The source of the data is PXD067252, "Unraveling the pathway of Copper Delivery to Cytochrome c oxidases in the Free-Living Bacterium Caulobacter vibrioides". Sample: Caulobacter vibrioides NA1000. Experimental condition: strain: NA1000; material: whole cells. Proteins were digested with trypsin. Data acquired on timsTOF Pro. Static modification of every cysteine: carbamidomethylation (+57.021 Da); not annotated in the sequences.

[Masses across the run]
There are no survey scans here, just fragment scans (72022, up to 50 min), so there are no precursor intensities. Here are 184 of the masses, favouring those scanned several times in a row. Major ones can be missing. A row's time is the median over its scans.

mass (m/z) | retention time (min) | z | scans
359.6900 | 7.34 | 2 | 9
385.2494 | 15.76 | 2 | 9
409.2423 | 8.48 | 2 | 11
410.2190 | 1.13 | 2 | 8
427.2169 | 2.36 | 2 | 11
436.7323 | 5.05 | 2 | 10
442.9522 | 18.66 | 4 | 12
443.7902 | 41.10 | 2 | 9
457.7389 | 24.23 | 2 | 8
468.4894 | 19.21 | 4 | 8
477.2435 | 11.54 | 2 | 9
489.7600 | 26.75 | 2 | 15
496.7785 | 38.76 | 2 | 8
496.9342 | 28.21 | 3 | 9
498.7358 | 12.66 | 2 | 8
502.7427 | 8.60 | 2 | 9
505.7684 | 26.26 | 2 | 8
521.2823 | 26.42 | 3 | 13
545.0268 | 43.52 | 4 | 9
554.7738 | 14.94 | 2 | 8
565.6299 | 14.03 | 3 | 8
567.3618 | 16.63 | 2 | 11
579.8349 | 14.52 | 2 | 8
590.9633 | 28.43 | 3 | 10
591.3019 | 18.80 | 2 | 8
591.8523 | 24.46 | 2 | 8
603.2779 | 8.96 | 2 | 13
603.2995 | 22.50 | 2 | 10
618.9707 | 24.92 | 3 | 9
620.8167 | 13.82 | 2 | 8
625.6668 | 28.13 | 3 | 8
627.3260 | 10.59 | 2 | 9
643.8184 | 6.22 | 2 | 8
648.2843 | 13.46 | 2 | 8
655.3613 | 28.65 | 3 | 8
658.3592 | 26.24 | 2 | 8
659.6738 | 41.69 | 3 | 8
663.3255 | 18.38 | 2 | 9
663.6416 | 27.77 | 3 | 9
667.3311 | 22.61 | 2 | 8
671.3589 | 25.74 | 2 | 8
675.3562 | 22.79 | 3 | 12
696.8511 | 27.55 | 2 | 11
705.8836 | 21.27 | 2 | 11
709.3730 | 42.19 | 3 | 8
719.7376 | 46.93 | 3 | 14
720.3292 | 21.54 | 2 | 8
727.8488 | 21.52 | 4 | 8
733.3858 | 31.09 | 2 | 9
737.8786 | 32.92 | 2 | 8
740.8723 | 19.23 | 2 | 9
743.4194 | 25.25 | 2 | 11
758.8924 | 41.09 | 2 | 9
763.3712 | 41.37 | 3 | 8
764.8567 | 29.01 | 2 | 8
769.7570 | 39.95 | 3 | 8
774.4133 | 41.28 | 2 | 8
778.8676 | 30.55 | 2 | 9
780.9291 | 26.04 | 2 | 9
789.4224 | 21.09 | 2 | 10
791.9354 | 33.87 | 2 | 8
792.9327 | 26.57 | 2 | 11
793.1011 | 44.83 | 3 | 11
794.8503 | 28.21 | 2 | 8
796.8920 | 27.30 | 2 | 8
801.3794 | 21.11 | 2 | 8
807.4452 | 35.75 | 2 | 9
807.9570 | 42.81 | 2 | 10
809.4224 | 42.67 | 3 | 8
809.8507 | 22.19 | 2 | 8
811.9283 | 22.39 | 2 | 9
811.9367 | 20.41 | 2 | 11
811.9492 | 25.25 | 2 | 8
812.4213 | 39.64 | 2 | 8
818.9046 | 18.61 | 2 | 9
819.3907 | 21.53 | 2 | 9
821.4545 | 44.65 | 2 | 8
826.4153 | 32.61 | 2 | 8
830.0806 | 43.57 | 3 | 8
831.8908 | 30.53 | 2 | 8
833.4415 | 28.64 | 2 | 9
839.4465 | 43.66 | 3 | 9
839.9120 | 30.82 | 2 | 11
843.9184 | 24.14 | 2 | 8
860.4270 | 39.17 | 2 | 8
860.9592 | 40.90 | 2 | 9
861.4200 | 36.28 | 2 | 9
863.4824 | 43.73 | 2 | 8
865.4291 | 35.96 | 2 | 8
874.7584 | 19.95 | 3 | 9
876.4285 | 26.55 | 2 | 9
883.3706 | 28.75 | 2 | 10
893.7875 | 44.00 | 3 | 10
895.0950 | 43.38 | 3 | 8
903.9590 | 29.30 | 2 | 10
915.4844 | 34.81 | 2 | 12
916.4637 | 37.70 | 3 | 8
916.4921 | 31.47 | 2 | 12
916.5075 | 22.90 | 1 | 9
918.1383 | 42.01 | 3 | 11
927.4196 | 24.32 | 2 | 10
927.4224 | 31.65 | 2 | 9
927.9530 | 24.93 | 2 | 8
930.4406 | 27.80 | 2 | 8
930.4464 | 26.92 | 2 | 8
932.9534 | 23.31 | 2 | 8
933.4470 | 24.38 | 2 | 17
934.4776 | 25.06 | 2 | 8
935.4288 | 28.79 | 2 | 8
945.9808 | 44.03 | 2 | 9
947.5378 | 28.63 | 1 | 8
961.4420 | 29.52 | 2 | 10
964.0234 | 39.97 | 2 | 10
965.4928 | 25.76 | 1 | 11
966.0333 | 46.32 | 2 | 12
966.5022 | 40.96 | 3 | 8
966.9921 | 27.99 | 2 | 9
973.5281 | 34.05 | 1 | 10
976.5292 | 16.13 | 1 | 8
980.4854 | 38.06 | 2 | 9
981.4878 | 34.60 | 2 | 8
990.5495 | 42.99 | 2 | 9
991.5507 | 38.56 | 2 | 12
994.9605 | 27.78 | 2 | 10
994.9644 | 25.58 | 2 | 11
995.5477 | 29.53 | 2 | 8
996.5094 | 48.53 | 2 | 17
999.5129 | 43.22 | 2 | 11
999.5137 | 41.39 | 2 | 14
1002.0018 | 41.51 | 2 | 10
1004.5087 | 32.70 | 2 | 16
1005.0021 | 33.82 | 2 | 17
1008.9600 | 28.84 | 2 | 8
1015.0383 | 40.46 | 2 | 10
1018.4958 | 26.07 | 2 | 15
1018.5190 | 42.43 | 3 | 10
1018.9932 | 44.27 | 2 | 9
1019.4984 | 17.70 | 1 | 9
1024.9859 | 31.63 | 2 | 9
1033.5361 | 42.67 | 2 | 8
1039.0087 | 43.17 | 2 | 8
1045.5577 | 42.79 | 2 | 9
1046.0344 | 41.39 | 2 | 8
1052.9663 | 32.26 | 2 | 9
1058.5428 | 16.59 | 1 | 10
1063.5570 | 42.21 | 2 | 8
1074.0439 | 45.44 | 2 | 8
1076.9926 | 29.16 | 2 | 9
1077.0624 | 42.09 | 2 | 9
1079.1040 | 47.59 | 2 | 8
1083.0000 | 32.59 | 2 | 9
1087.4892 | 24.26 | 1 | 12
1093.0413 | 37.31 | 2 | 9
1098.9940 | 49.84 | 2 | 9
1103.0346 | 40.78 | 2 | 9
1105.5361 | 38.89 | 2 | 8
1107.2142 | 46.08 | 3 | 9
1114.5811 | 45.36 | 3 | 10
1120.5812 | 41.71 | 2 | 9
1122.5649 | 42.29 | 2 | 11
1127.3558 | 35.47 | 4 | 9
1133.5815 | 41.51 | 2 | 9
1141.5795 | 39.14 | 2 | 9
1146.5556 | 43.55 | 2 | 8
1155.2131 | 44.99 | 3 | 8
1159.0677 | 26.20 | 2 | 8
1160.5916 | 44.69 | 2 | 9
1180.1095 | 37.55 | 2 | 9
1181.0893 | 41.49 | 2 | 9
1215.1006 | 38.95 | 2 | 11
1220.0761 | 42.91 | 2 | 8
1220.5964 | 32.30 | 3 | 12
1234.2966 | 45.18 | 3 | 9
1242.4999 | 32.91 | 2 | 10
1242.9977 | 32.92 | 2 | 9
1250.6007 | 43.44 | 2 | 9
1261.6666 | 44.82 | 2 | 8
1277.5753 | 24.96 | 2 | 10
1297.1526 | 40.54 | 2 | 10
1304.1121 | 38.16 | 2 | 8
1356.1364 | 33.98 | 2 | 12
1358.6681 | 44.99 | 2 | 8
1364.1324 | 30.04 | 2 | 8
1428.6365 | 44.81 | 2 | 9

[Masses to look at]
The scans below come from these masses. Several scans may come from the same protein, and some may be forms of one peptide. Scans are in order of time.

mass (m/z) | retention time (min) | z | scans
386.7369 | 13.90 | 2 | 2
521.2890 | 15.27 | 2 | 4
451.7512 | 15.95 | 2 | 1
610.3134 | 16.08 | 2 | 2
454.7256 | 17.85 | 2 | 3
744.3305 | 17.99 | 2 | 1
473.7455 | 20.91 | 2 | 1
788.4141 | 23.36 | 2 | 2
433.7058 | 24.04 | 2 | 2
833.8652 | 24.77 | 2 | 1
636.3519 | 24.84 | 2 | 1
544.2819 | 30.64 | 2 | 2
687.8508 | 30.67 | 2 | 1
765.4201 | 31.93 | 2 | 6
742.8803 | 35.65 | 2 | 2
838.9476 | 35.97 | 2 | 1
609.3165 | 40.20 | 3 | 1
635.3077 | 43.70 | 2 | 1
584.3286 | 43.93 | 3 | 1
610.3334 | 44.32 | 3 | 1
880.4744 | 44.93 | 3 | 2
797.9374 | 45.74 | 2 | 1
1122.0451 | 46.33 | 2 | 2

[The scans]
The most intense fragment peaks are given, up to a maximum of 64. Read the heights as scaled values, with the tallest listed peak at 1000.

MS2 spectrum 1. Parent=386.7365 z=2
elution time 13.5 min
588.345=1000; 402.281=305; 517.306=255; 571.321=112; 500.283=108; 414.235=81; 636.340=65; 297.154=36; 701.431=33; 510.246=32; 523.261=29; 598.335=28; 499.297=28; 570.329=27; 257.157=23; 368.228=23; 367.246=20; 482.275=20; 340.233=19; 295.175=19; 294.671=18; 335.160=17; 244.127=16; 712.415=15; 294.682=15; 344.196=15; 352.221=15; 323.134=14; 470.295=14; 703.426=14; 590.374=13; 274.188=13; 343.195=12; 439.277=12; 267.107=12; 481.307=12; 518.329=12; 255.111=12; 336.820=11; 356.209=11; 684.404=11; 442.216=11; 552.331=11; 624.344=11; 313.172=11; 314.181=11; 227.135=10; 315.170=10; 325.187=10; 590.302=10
First choice: AIADKVR (prob. 0.99)
Source protein: Large ribosomal subunit protein bL20 (rplT, B8H308)
Peak assignments:
588.345=1000 [y5]; 402.281=305 [y3]; 517.306=255 [y4]; 571.321=112 [y5-NH3]; 500.283=108 [y4-NH3]; 414.235=81 [internal ADKV]; 636.340=65 [?]; 297.154=36 [?]; 701.431=33 [y6]; 510.246=32 [?]; 523.261=29 [?]; 598.335=28 [?]; 499.297=28 [y4-H2O]; 570.329=27 [y5-H2O]; 257.157=23 [y2-NH3]; 368.228=23 [?]; 367.246=20 [?]; 482.275=20 [?]; 340.233=19 [?]; 295.175=19 [?]; 294.671=18 [y5(2+)]; 335.160=17 [?]; 244.127=16 [internal DK]; 712.415=15 [?]; 294.682=15 [?]; 344.196=15 [?]; 352.221=15 [?]; 323.134=14 [?]; 470.295=14 [?]; 703.426=14 [?]; 590.374=13 [?]; 274.188=13 [y2]; 343.195=12 [internal DKV]; 439.277=12 [?]; 267.107=12 [?]; 481.307=12 [?]; 518.329=12 [?]; 255.111=12 [?]; 336.820=11 [?]; 356.209=11 [?]; 684.404=11 [y6-NH3]; 442.216=11 [?]; 552.331=11 [?]; 624.344=11 [?]; 313.172=11 [?]; 314.181=11 [?]; 227.135=10 [?]; 315.170=10 [?]; 325.187=10 [?]; 590.302=10 [?]

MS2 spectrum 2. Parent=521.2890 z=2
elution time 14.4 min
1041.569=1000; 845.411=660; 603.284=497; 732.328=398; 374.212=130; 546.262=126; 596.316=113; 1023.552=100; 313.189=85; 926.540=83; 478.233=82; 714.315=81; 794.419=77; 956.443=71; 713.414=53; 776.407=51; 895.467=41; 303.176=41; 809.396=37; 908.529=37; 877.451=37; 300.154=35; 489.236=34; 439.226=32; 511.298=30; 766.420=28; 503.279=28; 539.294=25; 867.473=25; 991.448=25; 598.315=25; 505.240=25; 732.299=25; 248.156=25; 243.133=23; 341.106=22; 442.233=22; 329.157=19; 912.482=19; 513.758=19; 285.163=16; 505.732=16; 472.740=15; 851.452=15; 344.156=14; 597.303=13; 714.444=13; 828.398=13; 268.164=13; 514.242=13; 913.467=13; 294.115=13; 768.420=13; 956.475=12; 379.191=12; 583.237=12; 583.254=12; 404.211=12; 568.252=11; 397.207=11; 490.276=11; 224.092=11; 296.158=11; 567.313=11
First choice: not identified

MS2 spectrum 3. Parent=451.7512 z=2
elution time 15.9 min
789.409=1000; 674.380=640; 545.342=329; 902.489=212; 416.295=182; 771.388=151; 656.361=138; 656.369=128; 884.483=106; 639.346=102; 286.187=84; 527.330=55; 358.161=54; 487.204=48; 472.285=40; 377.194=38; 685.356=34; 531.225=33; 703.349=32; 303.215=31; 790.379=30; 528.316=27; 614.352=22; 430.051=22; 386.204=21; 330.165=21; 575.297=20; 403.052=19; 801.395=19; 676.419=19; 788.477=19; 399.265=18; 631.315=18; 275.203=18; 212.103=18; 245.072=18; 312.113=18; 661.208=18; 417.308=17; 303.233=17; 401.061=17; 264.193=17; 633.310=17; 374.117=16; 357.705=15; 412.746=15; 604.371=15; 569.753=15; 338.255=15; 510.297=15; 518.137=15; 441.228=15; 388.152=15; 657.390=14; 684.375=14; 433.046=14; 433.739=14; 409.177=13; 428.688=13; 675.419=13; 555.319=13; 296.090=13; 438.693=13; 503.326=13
First choice: LEDELRK (prob. 0.65) or LDEELRK (prob. 0.25)
Source protein: Probable peptidoglycan D,D-transpeptidase FtsI (ftsI, B8H0A0), if the peptide is right
Peak assignments, taking the likeliest candidate:
789.409=1000 [y6]; 674.380=640 [?]; 545.342=329 [y4]; 902.489=212 [precursor]; 416.295=182 [y3]; 771.388=151 [?]; 656.361=138 [?]; 656.369=128 [?]; 884.483=106 [?]; 639.346=102 [?]; 286.187=84 [y2-NH3]; 527.330=55 [y4-H2O]; 358.161=54 [b3]; 487.204=48 [b4]; 472.285=40 [?]; 377.194=38 [?]; 685.356=34 [?]; 531.225=33 [?]; 703.349=32 [?]; 303.215=31 [y2]; 790.379=30 [?]; 528.316=27 [y4-NH3]; 614.352=22 [?]; 430.051=22 [?]; 386.204=21 [y6-H2O(2+)]; 330.165=21 [a3]; 575.297=20 [?]; 403.052=19 [?]; 801.395=19 [?]; 676.419=19 [?]; 788.477=19 [?]; 399.265=18 [y3-NH3]; 631.315=18 [?]; 275.203=18 [?]; 212.103=18 [?]; 245.072=18 [?]; 312.113=18 [?]; 661.208=18 [?]; 417.308=17 [?]; 303.233=17 [?]; 401.061=17 [?]; 264.193=17 [?]; 633.310=17 [?]; 374.117=16 [internal EDE]; 357.705=15 [?]; 412.746=15 [?]; 604.371=15 [?]; 569.753=15 [?]; 338.255=15 [?]; 510.297=15 [?]; 518.137=15 [?]; 441.228=15 [?]; 388.152=15 [?]; 657.390=14 [?]; 684.375=14 [?]; 433.046=14 [?]; 433.739=14 [?]; 409.177=13 [?]; 428.688=13 [?]; 675.419=13 [?]; 555.319=13 [?]; 296.090=13 [?]; 438.693=13 [?]; 503.326=13 [?]

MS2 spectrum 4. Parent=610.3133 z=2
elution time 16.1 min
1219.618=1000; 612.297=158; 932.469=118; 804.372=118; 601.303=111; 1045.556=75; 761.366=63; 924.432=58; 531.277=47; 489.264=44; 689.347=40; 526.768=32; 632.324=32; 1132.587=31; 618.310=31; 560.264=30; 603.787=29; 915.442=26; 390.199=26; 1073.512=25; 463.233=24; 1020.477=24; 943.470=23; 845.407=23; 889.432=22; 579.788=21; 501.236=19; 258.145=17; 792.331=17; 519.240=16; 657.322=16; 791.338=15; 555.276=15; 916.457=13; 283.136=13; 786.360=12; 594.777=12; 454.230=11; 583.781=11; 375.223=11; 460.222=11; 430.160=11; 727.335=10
First choice: SSLKDAEGGVEK (prob. 0.99)
Source protein: TraB superfamily protein (CCNA_02312, A0A0H3CA42)
Peak assignments:
1219.618=1000 [precursor]; 612.297=158 [?]; 932.469=118 [y9]; 804.372=118 [y8]; 601.303=111 [precursor-H2O(2+)]; 1045.556=75 [y10]; 761.366=63 [?]; 924.432=58 [?]; 531.277=47 [b5]; 489.264=44 [y5]; 689.347=40 [y7]; 526.768=32 [?]; 632.324=32 [?]; 1132.587=31 [y11]; 618.310=31 [y6]; 560.264=30 [?]; 603.787=29 [?]; 915.442=26 [y9-NH3]; 390.199=26 [?]; 1073.512=25 [b11]; 463.233=24 [?]; 1020.477=24 [?]; 943.470=23 [?]; 845.407=23 [b9]; 889.432=22 [?]; 579.788=21 [?]; 501.236=19 [?]; 258.145=17 [y2-H2O]; 792.331=17 [?]; 519.240=16 [?]; 657.322=16 [?]; 791.338=15 [?]; 555.276=15 [?]; 916.457=13 [?]; 283.136=13 [?]; 786.360=12 [y8-H2O]; 594.777=12 [?]; 454.230=11 [?]; 583.781=11 [?]; 375.223=11 [y3]; 460.222=11 [?]; 430.160=11 [?]; 727.335=10 [?]

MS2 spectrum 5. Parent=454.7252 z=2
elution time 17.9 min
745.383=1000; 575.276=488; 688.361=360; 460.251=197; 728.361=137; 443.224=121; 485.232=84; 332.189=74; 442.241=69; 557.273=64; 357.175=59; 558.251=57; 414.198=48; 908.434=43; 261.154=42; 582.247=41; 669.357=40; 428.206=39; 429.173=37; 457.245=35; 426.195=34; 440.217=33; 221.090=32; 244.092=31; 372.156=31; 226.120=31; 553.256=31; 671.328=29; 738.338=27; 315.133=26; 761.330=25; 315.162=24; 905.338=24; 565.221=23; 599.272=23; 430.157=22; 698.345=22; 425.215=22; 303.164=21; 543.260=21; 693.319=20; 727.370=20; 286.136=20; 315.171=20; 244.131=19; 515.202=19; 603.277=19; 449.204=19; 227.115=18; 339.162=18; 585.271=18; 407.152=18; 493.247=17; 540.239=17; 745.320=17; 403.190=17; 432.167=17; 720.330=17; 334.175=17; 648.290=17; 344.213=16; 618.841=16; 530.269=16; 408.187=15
First choice: YGLDQANK (prob. 0.99)
Source protein: TraB superfamily protein (CCNA_02312, A0A0H3CA42)
Peak assignments:
745.383=1000 [y7]; 575.276=488 [y5]; 688.361=360 [y6]; 460.251=197 [y4]; 728.361=137 [y7-NH3]; 443.224=121 [y4-NH3]; 485.232=84 [?]; 332.189=74 [y3]; 442.241=69 [y4-H2O]; 557.273=64 [y5-H2O]; 357.175=59 [internal LDQ]; 558.251=57 [y5-NH3]; 414.198=48 [internal GLDQ]; 908.434=43 [?]; 261.154=42 [y2]; 582.247=41 [?]; 669.357=40 [?]; 428.206=39 [?]; 429.173=37 [internal DQAN]; 457.245=35 [?]; 426.195=34 [?]; 440.217=33 [?]; 221.090=32 [b2]; 244.092=31 [internal DQ]; 372.156=31 [?]; 226.120=31 [?]; 553.256=31 [?]; 671.328=29 [y6-NH3]; 738.338=27 [?]; 315.133=26 [?]; 761.330=25 [?]; 315.162=24 [y3-NH3]; 905.338=24 [?]; 565.221=23 [?]; 599.272=23 [?]; 430.157=22 [?]; 698.345=22 [?]; 425.215=22 [?]; 303.164=21 [?]; 543.260=21 [?]; 693.319=20 [?]; 727.370=20 [y7-H2O]; 286.136=20 [internal GLD]; 315.171=20 [?]; 244.131=19 [y2-NH3]; 515.202=19 [?]; 603.277=19 [?]; 449.204=19 [b4]; 227.115=18 [?]; 339.162=18 [?]; 585.271=18 [?]; 407.152=18 [?]; 493.247=17 [?]; 540.239=17 [?]; 745.320=17 [b7-NH3]; 403.190=17 [?]; 432.167=17 [?]; 720.330=17 [?]; 334.175=17 [b3]; 648.290=17 [b6]; 344.213=16 [?]; 618.841=16 [?]; 530.269=16 [?]; 408.187=15 [?]

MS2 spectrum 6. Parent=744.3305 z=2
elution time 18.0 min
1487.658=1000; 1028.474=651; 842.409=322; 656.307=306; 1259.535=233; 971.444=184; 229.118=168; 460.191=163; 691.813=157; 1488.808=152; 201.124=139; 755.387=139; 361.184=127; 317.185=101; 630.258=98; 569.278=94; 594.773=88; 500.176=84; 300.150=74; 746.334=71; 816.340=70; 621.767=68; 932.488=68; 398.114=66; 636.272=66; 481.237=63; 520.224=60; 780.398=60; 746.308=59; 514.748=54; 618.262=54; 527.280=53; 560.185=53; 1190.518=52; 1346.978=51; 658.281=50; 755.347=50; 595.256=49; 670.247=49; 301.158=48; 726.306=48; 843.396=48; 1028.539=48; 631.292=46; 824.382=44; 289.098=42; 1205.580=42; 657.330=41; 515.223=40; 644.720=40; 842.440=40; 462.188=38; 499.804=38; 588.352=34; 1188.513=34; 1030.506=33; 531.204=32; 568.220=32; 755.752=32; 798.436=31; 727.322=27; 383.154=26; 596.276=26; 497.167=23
First choice: DLACGESVSAHGER (prob. 0.99)
Source protein: Altronate dehydratase (uxaA, A0A0H3C6Y0)
Peak assignments:
1487.658=1000 [precursor]; 1028.474=651 [y10]; 842.409=322 [y8]; 656.307=306 [y6]; 1259.535=233 [y12]; 971.444=184 [y9]; 229.118=168 [b2]; 460.191=163 [b4]; 691.813=157 [?]; 1488.808=152 [?]; 201.124=139 [a2]; 755.387=139 [y7]; 361.184=127 [y3]; 317.185=101 [?]; 630.258=98 [?]; 569.278=94 [y5]; 594.773=88 [?]; 500.176=84 [?]; 300.150=74 [b3]; 746.334=71 [?]; 816.340=70 [?]; 621.767=68 [y12-NH3(2+)]; 932.488=68 [?]; 398.114=66 [?]; 636.272=66 [?]; 481.237=63 [?]; 520.224=60 [?]; 780.398=60 [?]; 746.308=59 [?]; 514.748=54 [y10(2+)]; 618.262=54 [?]; 527.280=53 [?]; 560.185=53 [?]; 1190.518=52 [?]; 1346.978=51 [?]; 658.281=50 [?]; 755.347=50 [?]; 595.256=49 [?]; 670.247=49 [?]; 301.158=48 [?]; 726.306=48 [?]; 843.396=48 [?]; 1028.539=48 [?]; 631.292=46 [?]; 824.382=44 [?]; 289.098=42 [internal ACG]; 1205.580=42 [?]; 657.330=41 [?]; 515.223=40 [?]; 644.720=40 [?]; 842.440=40 [?]; 462.188=38 [?]; 499.804=38 [?]; 588.352=34 [?]; 1188.513=34 [y11]; 1030.506=33 [?]; 531.204=32 [?]; 568.220=32 [?]; 755.752=32 [?]; 798.436=31 [?]; 727.322=27 [?]; 383.154=26 [?]; 596.276=26 [?]; 497.167=23 [?]

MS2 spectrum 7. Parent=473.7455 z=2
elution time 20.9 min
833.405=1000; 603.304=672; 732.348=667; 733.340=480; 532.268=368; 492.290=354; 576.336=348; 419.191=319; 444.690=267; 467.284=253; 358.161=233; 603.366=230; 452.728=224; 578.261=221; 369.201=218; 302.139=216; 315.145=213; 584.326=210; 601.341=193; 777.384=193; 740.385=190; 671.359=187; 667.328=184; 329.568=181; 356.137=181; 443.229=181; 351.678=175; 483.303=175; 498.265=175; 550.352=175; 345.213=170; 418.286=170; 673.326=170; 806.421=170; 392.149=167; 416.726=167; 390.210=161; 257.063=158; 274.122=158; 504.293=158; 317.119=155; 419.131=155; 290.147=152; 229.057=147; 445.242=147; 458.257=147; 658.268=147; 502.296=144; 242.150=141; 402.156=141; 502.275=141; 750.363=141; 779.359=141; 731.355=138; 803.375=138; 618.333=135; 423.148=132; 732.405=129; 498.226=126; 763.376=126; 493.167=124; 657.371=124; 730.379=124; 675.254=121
First choice: LTEALEDR (prob. 0.95)
Source protein: ABC transporter permease protein (CCNA_02403, A0A0H3CC01)
Peak assignments:
833.405=1000 [y7]; 603.304=672 [y5]; 732.348=667 [y6]; 733.340=480 [?]; 532.268=368 [y4]; 492.290=354 [?]; 576.336=348 [?]; 419.191=319 [y3]; 444.690=267 [?]; 467.284=253 [?]; 358.161=233 [y6-NH3(2+)]; 603.366=230 [?]; 452.728=224 [?]; 578.261=221 [?]; 369.201=218 [?]; 302.139=216 [?]; 315.145=213 [?]; 584.326=210 [?]; 601.341=193 [?]; 777.384=193 [?]; 740.385=190 [?]; 671.359=187 [?]; 667.328=184 [?]; 329.568=181 [?]; 356.137=181 [?]; 443.229=181 [?]; 351.678=175 [?]; 483.303=175 [?]; 498.265=175 [?]; 550.352=175 [?]; 345.213=170 [?]; 418.286=170 [?]; 673.326=170 [?]; 806.421=170 [?]; 392.149=167 [?]; 416.726=167 [?]; 390.210=161 [?]; 257.063=158 [?]; 274.122=158 [?]; 504.293=158 [?]; 317.119=155 [?]; 419.131=155 [?]; 290.147=152 [y2]; 229.057=147 [?]; 445.242=147 [?]; 458.257=147 [?]; 658.268=147 [?]; 502.296=144 [?]; 242.150=141 [?]; 402.156=141 [y3-NH3]; 502.275=141 [?]; 750.363=141 [?]; 779.359=141 [?]; 731.355=138 [?]; 803.375=138 [?]; 618.333=135 [?]; 423.148=132 [?]; 732.405=129 [?]; 498.226=126 [?]; 763.376=126 [?]; 493.167=124 [?]; 657.371=124 [?]; 730.379=124 [?]; 675.254=121 [?]

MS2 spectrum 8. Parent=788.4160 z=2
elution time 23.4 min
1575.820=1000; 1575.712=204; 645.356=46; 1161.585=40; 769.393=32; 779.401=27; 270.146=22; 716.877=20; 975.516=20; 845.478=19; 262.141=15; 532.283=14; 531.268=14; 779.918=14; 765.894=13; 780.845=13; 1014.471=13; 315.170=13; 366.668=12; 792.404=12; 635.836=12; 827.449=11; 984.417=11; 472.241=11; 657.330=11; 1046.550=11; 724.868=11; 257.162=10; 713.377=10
First choice: SSLKDAEGGVEKLDK (prob. 0.60)
Source protein: TraB superfamily protein (CCNA_02312, A0A0H3CA42), if the peptide is right
Peak assignments:
1575.820=1000 [precursor]; 1575.712=204 [?]; 645.356=46 [?]; 1161.585=40 [?]; 769.393=32 [?]; 779.401=27 [precursor-H2O(2+)]; 270.146=22 [b3-H2O]; 716.877=20 [?]; 975.516=20 [?]; 845.478=19 [y8]; 262.141=15 [y2]; 532.283=14 [?]; 531.268=14 [b5]; 779.918=14 [?]; 765.894=13 [?]; 780.845=13 [?]; 1014.471=13 [?]; 315.170=13 [?]; 366.668=12 [?]; 792.404=12 [?]; 635.836=12 [y12-H2O(2+)]; 827.449=11 [y8-H2O]; 984.417=11 [?]; 472.241=11 [?]; 657.330=11 [?]; 1046.550=11 [?]; 724.868=11 [?]; 257.162=10 [?]; 713.377=10 [?]

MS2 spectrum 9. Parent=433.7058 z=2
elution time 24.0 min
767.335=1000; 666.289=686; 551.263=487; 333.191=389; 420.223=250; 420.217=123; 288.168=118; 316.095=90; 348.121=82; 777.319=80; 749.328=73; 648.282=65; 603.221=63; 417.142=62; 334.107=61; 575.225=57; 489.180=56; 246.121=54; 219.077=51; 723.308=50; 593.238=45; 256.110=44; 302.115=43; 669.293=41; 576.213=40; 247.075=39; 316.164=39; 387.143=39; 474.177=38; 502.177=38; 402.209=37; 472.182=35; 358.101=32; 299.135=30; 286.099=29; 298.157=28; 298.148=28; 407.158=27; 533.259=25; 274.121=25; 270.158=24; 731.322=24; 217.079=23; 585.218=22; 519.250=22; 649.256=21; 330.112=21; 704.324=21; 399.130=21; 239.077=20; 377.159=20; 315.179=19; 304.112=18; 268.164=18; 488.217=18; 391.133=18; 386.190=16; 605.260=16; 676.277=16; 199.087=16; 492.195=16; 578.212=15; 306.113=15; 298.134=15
First choice: no peptide assigned

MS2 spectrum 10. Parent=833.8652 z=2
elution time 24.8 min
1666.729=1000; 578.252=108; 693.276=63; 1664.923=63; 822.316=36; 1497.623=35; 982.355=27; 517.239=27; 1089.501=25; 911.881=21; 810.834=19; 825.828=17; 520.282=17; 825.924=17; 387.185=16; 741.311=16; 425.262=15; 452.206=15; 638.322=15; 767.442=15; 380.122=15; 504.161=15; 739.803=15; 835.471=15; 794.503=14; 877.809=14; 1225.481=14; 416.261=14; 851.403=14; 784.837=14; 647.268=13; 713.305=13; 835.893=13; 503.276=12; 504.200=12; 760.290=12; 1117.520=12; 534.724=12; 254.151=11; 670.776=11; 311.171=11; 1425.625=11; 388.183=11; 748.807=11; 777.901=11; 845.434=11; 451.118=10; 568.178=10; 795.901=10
First choice: unidentified

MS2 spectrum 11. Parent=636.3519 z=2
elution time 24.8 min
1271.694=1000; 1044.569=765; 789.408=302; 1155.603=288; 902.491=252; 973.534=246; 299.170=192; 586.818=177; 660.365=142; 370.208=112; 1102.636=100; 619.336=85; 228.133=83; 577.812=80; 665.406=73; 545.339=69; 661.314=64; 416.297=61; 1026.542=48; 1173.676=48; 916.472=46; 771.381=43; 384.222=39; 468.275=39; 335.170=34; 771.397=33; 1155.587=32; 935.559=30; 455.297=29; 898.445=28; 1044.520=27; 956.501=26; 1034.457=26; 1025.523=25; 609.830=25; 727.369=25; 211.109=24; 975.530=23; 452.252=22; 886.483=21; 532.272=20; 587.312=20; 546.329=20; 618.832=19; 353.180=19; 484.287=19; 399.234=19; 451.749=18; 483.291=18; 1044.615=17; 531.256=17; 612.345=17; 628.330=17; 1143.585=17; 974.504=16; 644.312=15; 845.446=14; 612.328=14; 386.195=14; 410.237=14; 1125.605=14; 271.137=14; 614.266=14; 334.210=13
First choice: VQAALEDELRK (prob. 0.99)
Source protein: Probable peptidoglycan D,D-transpeptidase FtsI (ftsI, B8H0A0)
Peak assignments:
1271.694=1000 [precursor]; 1044.569=765 [y9]; 789.408=302 [y6]; 1155.603=288 [y10-NH3]; 902.491=252 [y7]; 973.534=246 [y8]; 299.170=192 [b3]; 586.818=177 [y10(2+)]; 660.365=142 [y5]; 370.208=112 [b4]; 1102.636=100 [?]; 619.336=85 [?]; 228.133=83 [b2]; 577.812=80 [y10-H2O(2+)]; 665.406=73 [?]; 545.339=69 [y4]; 661.314=64 [?]; 416.297=61 [y3]; 1026.542=48 [y9-H2O]; 1173.676=48 [?]; 916.472=46 [?]; 771.381=43 [?]; 384.222=39 [internal QAAL]; 468.275=39 [?]; 335.170=34 [?]; 771.397=33 [y6-H2O]; 1155.587=32 [?]; 935.559=30 [?]; 455.297=29 [a5]; 898.445=28 [?]; 1044.520=27 [?]; 956.501=26 [y8-NH3]; 1034.457=26 [?]; 1025.523=25 [?]; 609.830=25 [?]; 727.369=25 [b7]; 211.109=24 [b2-NH3]; 975.530=23 [?]; 452.252=22 [?]; 886.483=21 [?]; 532.272=20 [?]; 587.312=20 [?]; 546.329=20 [?]; 618.832=19 [?]; 353.180=19 [b4-NH3]; 484.287=19 [?]; 399.234=19 [internal ELR]; 451.749=18 [y7(2+)]; 483.291=18 [b5]; 1044.615=17 [?]; 531.256=17 [?]; 612.345=17 [?]; 628.330=17 [?]; 1143.585=17 [?]; 974.504=16 [?]; 644.312=15 [?]; 845.446=14 [?]; 612.328=14 [b6]; 386.195=14 [?]; 410.237=14 [?]; 1125.605=14 [?]; 271.137=14 [internal QAA]; 614.266=14 [?]; 334.210=13 [?]

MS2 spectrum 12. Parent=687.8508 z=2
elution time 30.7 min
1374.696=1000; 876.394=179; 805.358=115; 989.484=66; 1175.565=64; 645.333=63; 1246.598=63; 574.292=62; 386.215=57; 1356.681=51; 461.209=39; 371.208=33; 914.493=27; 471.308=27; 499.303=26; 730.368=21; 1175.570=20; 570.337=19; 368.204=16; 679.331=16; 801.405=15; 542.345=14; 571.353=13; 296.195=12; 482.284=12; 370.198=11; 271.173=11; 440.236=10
First choice: KAWLACAIGNDR (prob. 0.99)
Source protein: Acetyltransferase, GNAT family (CCNA_00859, A0A0H3C7Z7)
Peak assignments:
1374.696=1000 [precursor]; 876.394=179 [y8]; 805.358=115 [y7]; 989.484=66 [y9]; 1175.565=64 [y10]; 645.333=63 [y6]; 1246.598=63 [y11]; 574.292=62 [y5]; 386.215=57 [b3]; 1356.681=51 [?]; 461.209=39 [y4]; 371.208=33 [internal AWL]; 914.493=27 [b8]; 471.308=27 [a4]; 499.303=26 [b4]; 730.368=21 [b6]; 1175.570=20 [?]; 570.337=19 [b5]; 368.204=16 [b3-H2O]; 679.331=16 [precursor-NH3(2+)]; 801.405=15 [b7]; 542.345=14 [a5]; 571.353=13 [?]; 296.195=12 [?]; 482.284=12 [?]; 370.198=11 [?]; 271.173=11 [?]; 440.236=10 [?]

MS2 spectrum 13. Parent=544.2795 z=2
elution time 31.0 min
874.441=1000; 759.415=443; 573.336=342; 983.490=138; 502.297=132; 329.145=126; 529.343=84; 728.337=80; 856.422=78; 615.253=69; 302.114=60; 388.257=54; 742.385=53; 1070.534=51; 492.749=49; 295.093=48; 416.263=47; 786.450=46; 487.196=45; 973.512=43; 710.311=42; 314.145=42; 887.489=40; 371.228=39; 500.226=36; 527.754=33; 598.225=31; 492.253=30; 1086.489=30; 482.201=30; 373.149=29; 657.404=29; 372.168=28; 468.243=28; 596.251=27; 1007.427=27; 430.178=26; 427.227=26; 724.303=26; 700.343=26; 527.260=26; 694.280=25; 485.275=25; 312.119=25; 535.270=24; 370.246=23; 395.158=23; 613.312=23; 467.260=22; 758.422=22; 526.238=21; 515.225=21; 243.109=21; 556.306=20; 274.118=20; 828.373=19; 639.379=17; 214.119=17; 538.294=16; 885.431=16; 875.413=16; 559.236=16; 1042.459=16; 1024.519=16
First choice: NVDWANQLK (prob. 0.99)
Source protein: TraB superfamily protein (CCNA_02312, A0A0H3CA42)
Peak assignments:
874.441=1000 [y7]; 759.415=443 [y6]; 573.336=342 [y5]; 983.490=138 [?]; 502.297=132 [y4]; 329.145=126 [b3]; 529.343=84 [?]; 728.337=80 [?]; 856.422=78 [?]; 615.253=69 [?]; 302.114=60 [internal DW]; 388.257=54 [y3]; 742.385=53 [y6-NH3]; 1070.534=51 [?]; 492.749=49 [?]; 295.093=48 [?]; 416.263=47 [?]; 786.450=46 [?]; 487.196=45 [internal DWAN]; 973.512=43 [y8]; 710.311=42 [?]; 314.145=42 [internal ANQ]; 887.489=40 [?]; 371.228=39 [y3-NH3]; 500.226=36 [internal WANQ]; 527.754=33 [?]; 598.225=31 [?]; 492.253=30 [?]; 1086.489=30 [?]; 482.201=30 [?]; 373.149=29 [internal DWA]; 657.404=29 [?]; 372.168=28 [internal WAN]; 468.243=28 [?]; 596.251=27 [?]; 1007.427=27 [?]; 430.178=26 [?]; 427.227=26 [?]; 724.303=26 [?]; 700.343=26 [?]; 527.260=26 [?]; 694.280=25 [?]; 485.275=25 [y4-NH3]; 312.119=25 [b3-NH3]; 535.270=24 [precursor-H2O(2+)]; 370.246=23 [y3-H2O]; 395.158=23 [?]; 613.312=23 [?]; 467.260=22 [?]; 758.422=22 [?]; 526.238=21 [?]; 515.225=21 [b4]; 243.109=21 [internal NQ]; 556.306=20 [y5-NH3]; 274.118=20 [internal DW-CO]; 828.373=19 [?]; 639.379=17 [?]; 214.119=17 [b2]; 538.294=16 [?]; 885.431=16 [?]; 875.413=16 [?]; 559.236=16 [?]; 1042.459=16 [?]; 1024.519=16 [?]

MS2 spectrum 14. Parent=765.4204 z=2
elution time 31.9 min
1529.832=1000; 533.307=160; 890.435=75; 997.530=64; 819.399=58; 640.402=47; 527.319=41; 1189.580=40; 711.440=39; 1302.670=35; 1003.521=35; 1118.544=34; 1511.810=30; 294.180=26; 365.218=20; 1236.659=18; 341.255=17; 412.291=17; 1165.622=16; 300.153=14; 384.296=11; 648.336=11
First choice: KVLADIAGNDPAAFK (prob. 0.99)
Source protein: Large ribosomal subunit protein bL20 (rplT, B8H308)
Peak assignments:
1529.832=1000 [precursor]; 533.307=160 [y5]; 890.435=75 [y9]; 997.530=64 [b10]; 819.399=58 [y8]; 640.402=47 [b6]; 527.319=41 [b5]; 1189.580=40 [y12]; 711.440=39 [b7]; 1302.670=35 [y13]; 1003.521=35 [y10]; 1118.544=34 [y11]; 1511.810=30 [?]; 294.180=26 [y2]; 365.218=20 [y3]; 1236.659=18 [b13]; 341.255=17 [b3]; 412.291=17 [b4]; 1165.622=16 [b12]; 300.153=14 [internal LAD]; 384.296=11 [a4]; 648.336=11 [y6]

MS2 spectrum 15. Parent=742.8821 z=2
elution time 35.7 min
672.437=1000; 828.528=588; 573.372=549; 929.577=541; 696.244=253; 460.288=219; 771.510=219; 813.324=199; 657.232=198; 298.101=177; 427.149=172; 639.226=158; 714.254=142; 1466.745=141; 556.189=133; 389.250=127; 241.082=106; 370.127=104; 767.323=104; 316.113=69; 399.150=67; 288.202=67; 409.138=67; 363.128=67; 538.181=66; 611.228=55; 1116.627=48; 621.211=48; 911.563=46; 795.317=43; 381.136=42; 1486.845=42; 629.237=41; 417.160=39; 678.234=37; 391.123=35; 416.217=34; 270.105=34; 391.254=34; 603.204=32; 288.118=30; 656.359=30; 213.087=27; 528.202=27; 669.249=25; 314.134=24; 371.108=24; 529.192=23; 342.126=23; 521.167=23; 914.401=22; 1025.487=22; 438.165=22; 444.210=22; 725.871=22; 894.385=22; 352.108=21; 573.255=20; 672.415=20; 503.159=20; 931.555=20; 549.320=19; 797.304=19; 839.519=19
First choice: (pyro)-EEEGETGVVLATIR (prob. 0.70)
Source protein: Uncharacterized protein (CCNA_03559, A0A0H3CDE6), if the peptide is right
Peak assignments:
672.437=1000 [y6]; 828.528=588 [y8]; 573.372=549 [y5]; 929.577=541 [y9]; 696.244=253 [b7-H2O]; 460.288=219 [y4]; 771.510=219 [y7]; 813.324=199 [b8]; 657.232=198 [b6]; 298.101=177 [internal EEG-H2O]; 427.149=172 [b4]; 639.226=158 [b6-H2O]; 714.254=142 [b7]; 1466.745=141 [?]; 556.189=133 [b5]; 389.250=127 [y3]; 241.082=106 [b2]; 370.127=104 [b3]; 767.323=104 [?]; 316.113=69 [internal EEG]; 399.150=67 [a4]; 288.202=67 [y2]; 409.138=67 [b4-H2O]; 363.128=67 [?]; 538.181=66 [b5-H2O]; 611.228=55 [?]; 1116.627=48 [?]; 621.211=48 [?]; 911.563=46 [y9-H2O]; 795.317=43 [b8-H2O]; 381.136=42 [?]; 1486.845=42 [?]; 629.237=41 [a6]; 417.160=39 [internal EGET]; 678.234=37 [?]; 391.123=35 [?]; 416.217=34 [?]; 270.105=34 [?]; 391.254=34 [?]; 603.204=32 [?]; 288.118=30 [internal GET]; 656.359=30 [?]; 213.087=27 [a2]; 528.202=27 [?]; 669.249=25 [?]; 314.134=24 [?]; 371.108=24 [?]; 529.192=23 [?]; 342.126=23 [a3]; 521.167=23 [?]; 914.401=22 [?]; 1025.487=22 [b10]; 438.165=22 [?]; 444.210=22 [?]; 725.871=22 [?]; 894.385=22 [b9-H2O]; 352.108=21 [b3-H2O]; 573.255=20 [?]; 672.415=20 [?]; 503.159=20 [?]; 931.555=20 [?]; 549.320=19 [y11-H2O(2+)]; 797.304=19 [?]; 839.519=19 [?]

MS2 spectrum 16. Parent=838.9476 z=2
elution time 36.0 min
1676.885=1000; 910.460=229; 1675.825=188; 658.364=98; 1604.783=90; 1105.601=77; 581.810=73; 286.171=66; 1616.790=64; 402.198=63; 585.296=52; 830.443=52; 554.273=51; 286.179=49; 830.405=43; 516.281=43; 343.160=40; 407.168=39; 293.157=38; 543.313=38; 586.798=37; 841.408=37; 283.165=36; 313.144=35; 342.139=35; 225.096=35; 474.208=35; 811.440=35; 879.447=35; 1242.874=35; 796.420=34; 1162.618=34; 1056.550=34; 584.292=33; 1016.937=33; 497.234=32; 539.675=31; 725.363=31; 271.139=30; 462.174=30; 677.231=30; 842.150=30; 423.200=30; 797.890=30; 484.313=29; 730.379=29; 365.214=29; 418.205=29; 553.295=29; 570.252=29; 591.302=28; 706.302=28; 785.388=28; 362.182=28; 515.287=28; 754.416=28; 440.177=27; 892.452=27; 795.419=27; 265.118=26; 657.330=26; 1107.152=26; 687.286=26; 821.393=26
First choice: SLSNLGPGGVHSPLWR (prob. 0.90)
Source protein: Probable peptidoglycan D,D-transpeptidase FtsI (ftsI, B8H0A0)
Peak assignments:
1676.885=1000 [precursor]; 910.460=229 [?]; 1675.825=188 [?]; 658.364=98 [y5]; 1604.783=90 [?]; 1105.601=77 [y10]; 581.810=73 [y11(2+)]; 286.171=66 [?]; 1616.790=64 [?]; 402.198=63 [b4]; 585.296=52 [?]; 830.443=52 [precursor-NH3(2+)]; 554.273=51 [?]; 286.179=49 [?]; 830.405=43 [?]; 516.281=43 [?]; 343.160=40 [?]; 407.168=39 [?]; 293.157=38 [?]; 543.313=38 [?]; 586.798=37 [?]; 841.408=37 [?]; 283.165=36 [?]; 313.144=35 [?]; 342.139=35 [?]; 225.096=35 [?]; 474.208=35 [?]; 811.440=35 [?]; 879.447=35 [?]; 1242.874=35 [?]; 796.420=34 [?]; 1162.618=34 [y11]; 1056.550=34 [?]; 584.292=33 [?]; 1016.937=33 [?]; 497.234=32 [?]; 539.675=31 [?]; 725.363=31 [?]; 271.139=30 [?]; 462.174=30 [?]; 677.231=30 [?]; 842.150=30 [?]; 423.200=30 [?]; 797.890=30 [?]; 484.313=29 [?]; 730.379=29 [y14-NH3(2+)]; 365.214=29 [?]; 418.205=29 [?]; 553.295=29 [y10(2+)]; 570.252=29 [?]; 591.302=28 [?]; 706.302=28 [?]; 785.388=28 [?]; 362.182=28 [?]; 515.287=28 [b5]; 754.416=28 [?]; 440.177=27 [?]; 892.452=27 [?]; 795.419=27 [y6]; 265.118=26 [?]; 657.330=26 [?]; 1107.152=26 [?]; 687.286=26 [?]; 821.393=26 [?]

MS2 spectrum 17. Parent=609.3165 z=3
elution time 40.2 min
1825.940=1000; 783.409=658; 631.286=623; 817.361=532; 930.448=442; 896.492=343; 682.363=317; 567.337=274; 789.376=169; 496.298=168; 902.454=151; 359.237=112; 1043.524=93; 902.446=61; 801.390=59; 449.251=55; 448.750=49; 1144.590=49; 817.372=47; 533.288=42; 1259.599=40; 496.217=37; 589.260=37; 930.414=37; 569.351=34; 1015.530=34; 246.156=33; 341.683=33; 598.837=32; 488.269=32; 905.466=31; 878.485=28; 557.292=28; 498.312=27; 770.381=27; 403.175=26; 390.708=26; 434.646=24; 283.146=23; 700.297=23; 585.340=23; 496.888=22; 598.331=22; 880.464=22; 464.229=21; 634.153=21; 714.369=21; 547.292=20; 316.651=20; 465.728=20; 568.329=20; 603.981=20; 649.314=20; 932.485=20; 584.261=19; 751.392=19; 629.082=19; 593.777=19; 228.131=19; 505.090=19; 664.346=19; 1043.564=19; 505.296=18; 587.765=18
First choice: MRDIDWLLTDAHALR (prob. 0.99)
Source protein: Acetyltransferase, GNAT family (CCNA_00859, A0A0H3C7Z7)
Peak assignments:
1825.940=1000 [precursor]; 783.409=658 [y7]; 631.286=623 [b5]; 817.361=532 [b6]; 930.448=442 [b7]; 896.492=343 [y8]; 682.363=317 [y6]; 567.337=274 [y5]; 789.376=169 [?]; 496.298=168 [y4]; 902.454=151 [a7]; 359.237=112 [y3]; 1043.524=93 [b8]; 902.446=61 [?]; 801.390=59 [?]; 449.251=55 [y8(2+)+i]; 448.750=49 [y8(2+)]; 1144.590=49 [b9]; 817.372=47 [?]; 533.288=42 [?]; 1259.599=40 [b10]; 496.217=37 [?]; 589.260=37 [?]; 930.414=37 [?]; 569.351=34 [?]; 1015.530=34 [?]; 246.156=33 [?]; 341.683=33 [y6(2+)]; 598.837=32 [y10(2+)+i]; 488.269=32 [?]; 905.466=31 [?]; 878.485=28 [y8-H2O]; 557.292=28 [?]; 498.312=27 [?]; 770.381=27 [?]; 403.175=26 [b3]; 390.708=26 [?]; 434.646=24 [?]; 283.146=23 [?]; 700.297=23 [?]; 585.340=23 [?]; 496.888=22 [?]; 598.331=22 [y10(2+)]; 880.464=22 [?]; 464.229=21 [?]; 634.153=21 [?]; 714.369=21 [?]; 547.292=20 [?]; 316.651=20 [?]; 465.728=20 [b7(2+)]; 568.329=20 [?]; 603.981=20 [?]; 649.314=20 [?]; 932.485=20 [?]; 584.261=19 [?]; 751.392=19 [?]; 629.082=19 [?]; 593.777=19 [?]; 228.131=19 [?]; 505.090=19 [?]; 664.346=19 [y6-H2O]; 1043.564=19 [?]; 505.296=18 [y9(2+)]; 587.765=18 [?]

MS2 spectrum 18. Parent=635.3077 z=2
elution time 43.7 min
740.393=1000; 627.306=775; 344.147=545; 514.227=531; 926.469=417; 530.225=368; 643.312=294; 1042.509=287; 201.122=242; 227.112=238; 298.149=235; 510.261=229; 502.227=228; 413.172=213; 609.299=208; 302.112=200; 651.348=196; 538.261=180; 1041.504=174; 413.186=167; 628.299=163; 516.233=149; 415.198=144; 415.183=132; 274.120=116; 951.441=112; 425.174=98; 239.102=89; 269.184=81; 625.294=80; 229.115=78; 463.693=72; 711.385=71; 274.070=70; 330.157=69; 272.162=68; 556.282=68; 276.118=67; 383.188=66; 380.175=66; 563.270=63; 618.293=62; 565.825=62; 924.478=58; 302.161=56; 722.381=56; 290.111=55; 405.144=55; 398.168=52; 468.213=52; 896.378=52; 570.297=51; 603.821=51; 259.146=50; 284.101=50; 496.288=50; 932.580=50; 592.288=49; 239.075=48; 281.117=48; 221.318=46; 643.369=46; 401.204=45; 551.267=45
First choice: DIDWLLTDAHA (prob. 0.99)
Source protein: Acetyltransferase, GNAT family (CCNA_00859, A0A0H3C7Z7)
Peak assignments:
740.393=1000 [y7]; 627.306=775 [y6]; 344.147=545 [b3]; 514.227=531 [y5]; 926.469=417 [y8]; 530.225=368 [b4]; 643.312=294 [b5]; 1042.509=287 [?]; 201.122=242 [a2]; 227.112=238 [y2]; 298.149=235 [y3]; 510.261=229 [?]; 502.227=228 [a4]; 413.172=213 [y4]; 609.299=208 [y6-H2O]; 302.112=200 [internal DW]; 651.348=196 [?]; 538.261=180 [?]; 1041.504=174 [y9]; 413.186=167 [?]; 628.299=163 [?]; 516.233=149 [?]; 415.198=144 [internal IDW]; 415.183=132 [?]; 274.120=116 [internal DW-CO]; 951.441=112 [?]; 425.174=98 [internal TDAH]; 239.102=89 [?]; 269.184=81 [?]; 625.294=80 [b5-H2O]; 229.115=78 [b2]; 463.693=72 [?]; 711.385=71 [?]; 274.070=70 [?]; 330.157=69 [?]; 272.162=68 [?]; 556.282=68 [?]; 276.118=67 [?]; 383.188=66 [?]; 380.175=66 [?]; 563.270=63 [?]; 618.293=62 [?]; 565.825=62 [?]; 924.478=58 [?]; 302.161=56 [?]; 722.381=56 [y7-H2O]; 290.111=55 [?]; 405.144=55 [?]; 398.168=52 [?]; 468.213=52 [?]; 896.378=52 [?]; 570.297=51 [?]; 603.821=51 [?]; 259.146=50 [?]; 284.101=50 [?]; 496.288=50 [?]; 932.580=50 [?]; 592.288=49 [?]; 239.075=48 [?]; 281.117=48 [?]; 221.318=46 [?]; 643.369=46 [?]; 401.204=45 [internal LTDA]; 551.267=45 [?]

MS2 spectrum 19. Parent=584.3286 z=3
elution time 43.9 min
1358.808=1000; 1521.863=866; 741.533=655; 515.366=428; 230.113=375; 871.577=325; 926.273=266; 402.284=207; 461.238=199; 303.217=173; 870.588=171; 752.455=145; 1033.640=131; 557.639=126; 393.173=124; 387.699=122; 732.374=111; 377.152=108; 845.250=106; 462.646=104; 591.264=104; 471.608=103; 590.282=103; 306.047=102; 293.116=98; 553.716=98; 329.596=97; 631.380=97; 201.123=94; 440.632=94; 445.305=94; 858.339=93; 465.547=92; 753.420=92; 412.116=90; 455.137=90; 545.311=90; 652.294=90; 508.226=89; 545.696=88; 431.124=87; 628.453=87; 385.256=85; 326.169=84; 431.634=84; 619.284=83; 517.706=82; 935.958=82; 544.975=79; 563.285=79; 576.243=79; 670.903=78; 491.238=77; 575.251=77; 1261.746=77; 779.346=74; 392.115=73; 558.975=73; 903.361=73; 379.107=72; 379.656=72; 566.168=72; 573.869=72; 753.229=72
First choice: TQYPDLYELLLVKR (prob. 0.99)
Source protein: TraB superfamily protein (CCNA_02312, A0A0H3CA42)
Peak assignments:
1358.808=1000 [y11]; 1521.863=866 [y12]; 741.533=655 [y6]; 515.366=428 [y4]; 230.113=375 [b2]; 871.577=325 [?]; 926.273=266 [?]; 402.284=207 [y3]; 461.238=199 [?]; 303.217=173 [y2]; 870.588=171 [y7]; 752.455=145 [?]; 1033.640=131 [y8]; 557.639=126 [?]; 393.173=124 [b3]; 387.699=122 [?]; 732.374=111 [?]; 377.152=108 [?]; 845.250=106 [?]; 462.646=104 [?]; 591.264=104 [?]; 471.608=103 [?]; 590.282=103 [?]; 306.047=102 [?]; 293.116=98 [internal YE]; 553.716=98 [?]; 329.596=97 [?]; 631.380=97 [y10(2+)]; 201.123=94 [?]; 440.632=94 [?]; 445.305=94 [?]; 858.339=93 [?]; 465.547=92 [?]; 753.420=92 [?]; 412.116=90 [?]; 455.137=90 [?]; 545.311=90 [?]; 652.294=90 [?]; 508.226=89 [?]; 545.696=88 [?]; 431.124=87 [?]; 628.453=87 [y5]; 385.256=85 [y3-NH3]; 326.169=84 [internal PDL]; 431.634=84 [?]; 619.284=83 [?]; 517.706=82 [?]; 935.958=82 [?]; 544.975=79 [?]; 563.285=79 [?]; 576.243=79 [?]; 670.903=78 [y11-H2O(2+)]; 491.238=77 [?]; 575.251=77 [?]; 1261.746=77 [y10]; 779.346=74 [?]; 392.115=73 [?]; 558.975=73 [?]; 903.361=73 [?]; 379.107=72 [?]; 379.656=72 [?]; 566.168=72 [?]; 573.869=72 [y9(2+)]; 753.229=72 [?]

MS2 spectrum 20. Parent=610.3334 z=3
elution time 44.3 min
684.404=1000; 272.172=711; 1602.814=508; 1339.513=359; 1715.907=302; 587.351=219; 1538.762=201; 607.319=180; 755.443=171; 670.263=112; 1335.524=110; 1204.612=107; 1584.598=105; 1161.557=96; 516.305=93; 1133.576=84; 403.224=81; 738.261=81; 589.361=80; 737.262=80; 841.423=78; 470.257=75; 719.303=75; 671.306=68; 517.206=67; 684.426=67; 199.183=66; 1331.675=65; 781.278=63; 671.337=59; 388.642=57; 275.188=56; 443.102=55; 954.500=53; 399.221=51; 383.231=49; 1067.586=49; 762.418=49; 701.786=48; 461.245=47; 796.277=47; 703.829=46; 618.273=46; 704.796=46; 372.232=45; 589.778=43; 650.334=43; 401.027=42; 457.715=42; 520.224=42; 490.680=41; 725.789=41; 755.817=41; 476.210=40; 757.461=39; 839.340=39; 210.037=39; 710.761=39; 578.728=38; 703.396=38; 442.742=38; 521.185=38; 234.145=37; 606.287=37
First choice: LLAVDLAHYALYVDPR (prob. 0.90)
Source protein: Probable peptidoglycan D,D-transpeptidase FtsI (ftsI, B8H0A0)
Peak assignments:
684.404=1000 [?]; 272.172=711 [y2]; 1602.814=508 [y14]; 1339.513=359 [?]; 1715.907=302 [y15]; 587.351=219 [?]; 1538.762=201 [?]; 607.319=180 [?]; 755.443=171 [?]; 670.263=112 [?]; 1335.524=110 [?]; 1204.612=107 [y10]; 1584.598=105 [?]; 1161.557=96 [?]; 516.305=93 [?]; 1133.576=84 [y9]; 403.224=81 [?]; 738.261=81 [?]; 589.361=80 [?]; 737.262=80 [?]; 841.423=78 [?]; 470.257=75 [?]; 719.303=75 [?]; 671.306=68 [?]; 517.206=67 [?]; 684.426=67 [?]; 199.183=66 [a2]; 1331.675=65 [?]; 781.278=63 [?]; 671.337=59 [?]; 388.642=57 [?]; 275.188=56 [?]; 443.102=55 [?]; 954.500=53 [?]; 399.221=51 [internal LAVD]; 383.231=49 [?]; 1067.586=49 [b10]; 762.418=49 [y6]; 701.786=48 [?]; 461.245=47 [?]; 796.277=47 [?]; 703.829=46 [?]; 618.273=46 [?]; 704.796=46 [?]; 372.232=45 [?]; 589.778=43 [?]; 650.334=43 [?]; 401.027=42 [?]; 457.715=42 [?]; 520.224=42 [?]; 490.680=41 [?]; 725.789=41 [?]; 755.817=41 [?]; 476.210=40 [?]; 757.461=39 [?]; 839.340=39 [?]; 210.037=39 [?]; 710.761=39 [?]; 578.728=38 [?]; 703.396=38 [?]; 442.742=38 [?]; 521.185=38 [?]; 234.145=37 [?]; 606.287=37 [?]

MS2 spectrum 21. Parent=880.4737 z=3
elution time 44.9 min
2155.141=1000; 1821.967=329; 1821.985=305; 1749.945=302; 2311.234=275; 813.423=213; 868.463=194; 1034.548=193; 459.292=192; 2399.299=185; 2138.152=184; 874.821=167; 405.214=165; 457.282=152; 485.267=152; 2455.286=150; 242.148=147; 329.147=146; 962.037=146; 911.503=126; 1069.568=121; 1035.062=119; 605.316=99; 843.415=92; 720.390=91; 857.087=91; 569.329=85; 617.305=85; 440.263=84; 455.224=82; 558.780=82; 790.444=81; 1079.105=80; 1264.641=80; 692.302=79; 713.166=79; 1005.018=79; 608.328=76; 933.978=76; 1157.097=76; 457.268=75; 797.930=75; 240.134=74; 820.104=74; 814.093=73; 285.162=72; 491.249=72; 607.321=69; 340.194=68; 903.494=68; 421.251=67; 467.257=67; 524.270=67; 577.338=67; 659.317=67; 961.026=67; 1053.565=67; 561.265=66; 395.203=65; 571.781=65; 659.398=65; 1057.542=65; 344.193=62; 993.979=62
First choice: LAGSGVSFVAVGSGHLVGAESVQAQLAK (prob. 0.90)
Source protein: TraB superfamily protein (CCNA_02312, A0A0H3CA42)
Peak assignments:
2155.141=1000 [y22]; 1821.967=329 [?]; 1821.985=305 [y19]; 1749.945=302 [?]; 2311.234=275 [y24]; 813.423=213 [?]; 868.463=194 [?]; 1034.548=193 [y21(2+)]; 459.292=192 [y4]; 2399.299=185 [?]; 2138.152=184 [y22-NH3]; 874.821=167 [?]; 405.214=165 [internal SFVA]; 457.282=152 [?]; 485.267=152 [b6]; 2455.286=150 [y26]; 242.148=147 [b3]; 329.147=146 [?]; 962.037=146 [?]; 911.503=126 [y19(2+)]; 1069.568=121 [y22-NH3(2+)]; 1035.062=119 [?]; 605.316=99 [?]; 843.415=92 [?]; 720.390=91 [b16(2+)]; 857.087=91 [?]; 569.329=85 [?]; 617.305=85 [?]; 440.263=84 [?]; 455.224=82 [?]; 558.780=82 [?]; 790.444=81 [?]; 1079.105=80 [?]; 1264.641=80 [?]; 692.302=79 [?]; 713.166=79 [?]; 1005.018=79 [?]; 608.328=76 [?]; 933.978=76 [?]; 1157.097=76 [?]; 457.268=75 [?]; 797.930=75 [y16(2+)]; 240.134=74 [?]; 820.104=74 [?]; 814.093=73 [?]; 285.162=72 [?]; 491.249=72 [?]; 607.321=69 [?]; 340.194=68 [?]; 903.494=68 [?]; 421.251=67 [?]; 467.257=67 [b6-H2O]; 524.270=67 [?]; 577.338=67 [?]; 659.317=67 [?]; 961.026=67 [y20(2+)]; 1053.565=67 [?]; 561.265=66 [?]; 395.203=65 [internal SGHL]; 571.781=65 [?]; 659.398=65 [?]; 1057.542=65 [?]; 344.193=62 [?]; 993.979=62 [?]

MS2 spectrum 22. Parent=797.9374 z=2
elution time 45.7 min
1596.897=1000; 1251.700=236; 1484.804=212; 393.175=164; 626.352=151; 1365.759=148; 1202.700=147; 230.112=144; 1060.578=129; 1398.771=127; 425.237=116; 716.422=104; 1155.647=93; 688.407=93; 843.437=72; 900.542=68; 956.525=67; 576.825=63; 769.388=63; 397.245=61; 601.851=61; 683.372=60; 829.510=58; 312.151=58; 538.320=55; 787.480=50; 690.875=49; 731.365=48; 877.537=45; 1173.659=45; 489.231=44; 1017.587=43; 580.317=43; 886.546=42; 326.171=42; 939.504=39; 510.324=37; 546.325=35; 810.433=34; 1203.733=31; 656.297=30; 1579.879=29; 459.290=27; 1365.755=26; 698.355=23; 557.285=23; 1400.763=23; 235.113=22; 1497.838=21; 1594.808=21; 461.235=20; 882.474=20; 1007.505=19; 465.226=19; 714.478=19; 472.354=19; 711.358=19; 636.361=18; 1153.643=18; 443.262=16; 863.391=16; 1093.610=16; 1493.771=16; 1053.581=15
Against scan 19, this peptide measures about 156.10 Da lighter. The peaks in common include that scan's b2 and b3. Shifted by that mass: that scan's y5 to 472.354 (y4 here), y7 to 714.478 (y6 here), y8 to 877.537 (y7 here), y11 to 1202.700 (y10 here), y12 to 1365.759 (y11 here).
First choice: TQYPDLYELLLVK (prob. 0.90)
Source protein: TraB superfamily protein (CCNA_02312, A0A0H3CA42)
Peak assignments:
1596.897=1000 [?]; 1251.700=236 [?]; 1484.804=212 [?]; 393.175=164 [b3]; 626.352=151 [?]; 1365.759=148 [y11]; 1202.700=147 [y10]; 230.112=144 [b2]; 1060.578=129 [?]; 1398.771=127 [?]; 425.237=116 [?]; 716.422=104 [?]; 1155.647=93 [?]; 688.407=93 [?]; 843.437=72 [?]; 900.542=68 [?]; 956.525=67 [?]; 576.825=63 [?]; 769.388=63 [?]; 397.245=61 [?]; 601.851=61 [y10(2+)]; 683.372=60 [?]; 829.510=58 [?]; 312.151=58 [?]; 538.320=55 [?]; 787.480=50 [?]; 690.875=49 [?]; 731.365=48 [?]; 877.537=45 [y7]; 1173.659=45 [?]; 489.231=44 [?]; 1017.587=43 [?]; 580.317=43 [?]; 886.546=42 [?]; 326.171=42 [?]; 939.504=39 [?]; 510.324=37 [?]; 546.325=35 [?]; 810.433=34 [?]; 1203.733=31 [?]; 656.297=30 [?]; 1579.879=29 [?]; 459.290=27 [?]; 1365.755=26 [?]; 698.355=23 [?]; 557.285=23 [?]; 1400.763=23 [?]; 235.113=22 [?]; 1497.838=21 [?]; 1594.808=21 [?]; 461.235=20 [?]; 882.474=20 [?]; 1007.505=19 [?]; 465.226=19 [?]; 714.478=19 [y6]; 472.354=19 [y4]; 711.358=19 [?]; 636.361=18 [?]; 1153.643=18 [?]; 443.262=16 [?]; 863.391=16 [b7-H2O]; 1093.610=16 [?]; 1493.771=16 [?]; 1053.581=15 [?]

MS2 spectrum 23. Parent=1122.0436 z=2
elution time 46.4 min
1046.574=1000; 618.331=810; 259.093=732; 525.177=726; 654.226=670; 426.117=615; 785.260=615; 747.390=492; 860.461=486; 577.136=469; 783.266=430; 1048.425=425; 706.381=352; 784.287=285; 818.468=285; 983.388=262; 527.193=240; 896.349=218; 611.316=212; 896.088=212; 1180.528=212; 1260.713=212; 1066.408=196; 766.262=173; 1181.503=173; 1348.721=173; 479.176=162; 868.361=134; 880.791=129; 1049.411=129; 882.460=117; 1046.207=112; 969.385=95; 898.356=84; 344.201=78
First choice: no peptide assigned

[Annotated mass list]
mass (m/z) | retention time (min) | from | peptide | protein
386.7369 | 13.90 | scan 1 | AIADKVR | rplT
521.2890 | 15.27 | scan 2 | unassigned | -
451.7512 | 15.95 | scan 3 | LEDELRK (uncertain) | ftsI, if the peptide is right
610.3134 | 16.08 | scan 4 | SSLKDAEGGVEK | TraB superfamily protein (A0A0H3CA42)
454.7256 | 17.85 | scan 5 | YGLDQANK | TraB superfamily protein (A0A0H3CA42)
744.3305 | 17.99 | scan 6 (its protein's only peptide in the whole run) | DLACGESVSAHGER | uxaA (rests on one peptide)
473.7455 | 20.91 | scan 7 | LTEALEDR | ABC transporter permease protein (A0A0H3CC01)
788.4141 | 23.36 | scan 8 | SSLKDAEGGVEKLDK (uncertain) | TraB superfamily protein (A0A0H3CA42), if the peptide is right
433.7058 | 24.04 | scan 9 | unassigned | -
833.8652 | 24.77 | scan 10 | unassigned | -
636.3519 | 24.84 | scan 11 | VQAALEDELRK | ftsI
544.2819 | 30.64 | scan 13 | NVDWANQLK | TraB superfamily protein (A0A0H3CA42)
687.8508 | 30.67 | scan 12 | KAWLACAIGNDR | Acetyltransferase, GNAT family (A0A0H3C7Z7)
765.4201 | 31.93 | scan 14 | KVLADIAGNDPAAFK | rplT
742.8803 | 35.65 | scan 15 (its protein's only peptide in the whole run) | (pyro)-EEEGETGVVLATIR (uncertain) | Uncharacterized protein (A0A0H3CDE6), if the peptide is right (rests on one peptide)
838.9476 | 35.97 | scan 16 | SLSNLGPGGVHSPLWR | ftsI
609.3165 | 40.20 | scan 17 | MRDIDWLLTDAHALR | Acetyltransferase, GNAT family (A0A0H3C7Z7)
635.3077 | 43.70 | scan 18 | DIDWLLTDAHA | Acetyltransferase, GNAT family (A0A0H3C7Z7)
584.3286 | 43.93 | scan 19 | TQYPDLYELLLVKR | TraB superfamily protein (A0A0H3CA42)
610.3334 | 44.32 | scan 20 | LLAVDLAHYALYVDPR | ftsI
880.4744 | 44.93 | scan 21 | LAGSGVSFVAVGSGHLVGAESVQAQLAK | TraB superfamily protein (A0A0H3CA42)
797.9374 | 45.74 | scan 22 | TQYPDLYELLLVK | TraB superfamily protein (A0A0H3CA42)
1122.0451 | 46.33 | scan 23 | unassigned | -

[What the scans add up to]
- Scans 1 and 14: 2 peptides of Large ribosomal subunit protein bL20 (rplT, B8H308). These scans cover residues 93-114 of its 118 residues.
- Scans 4, 5, 13, 19, 21 and 22: 6 peptides of TraB superfamily protein (CCNA_02312, A0A0H3CA42). These scans cover residues 94-101, 198-209, 235-257 and 260-287 of its 296 residues. Scan 8 may belong here too.
- Scans 11, 16 and 20: 3 peptides of Probable peptidoglycan D,D-transpeptidase FtsI (ftsI, B8H0A0). These scans cover residues 2-17, 98-113 and 229-239 of its 589 residues. Scan 3 may belong here too.
- Scans 12, 17 and 18: 3 peptides of Acetyltransferase, GNAT family (CCNA_00859, A0A0H3C7Z7). These scans cover residues 1-15 and 238-249 of its 295 residues.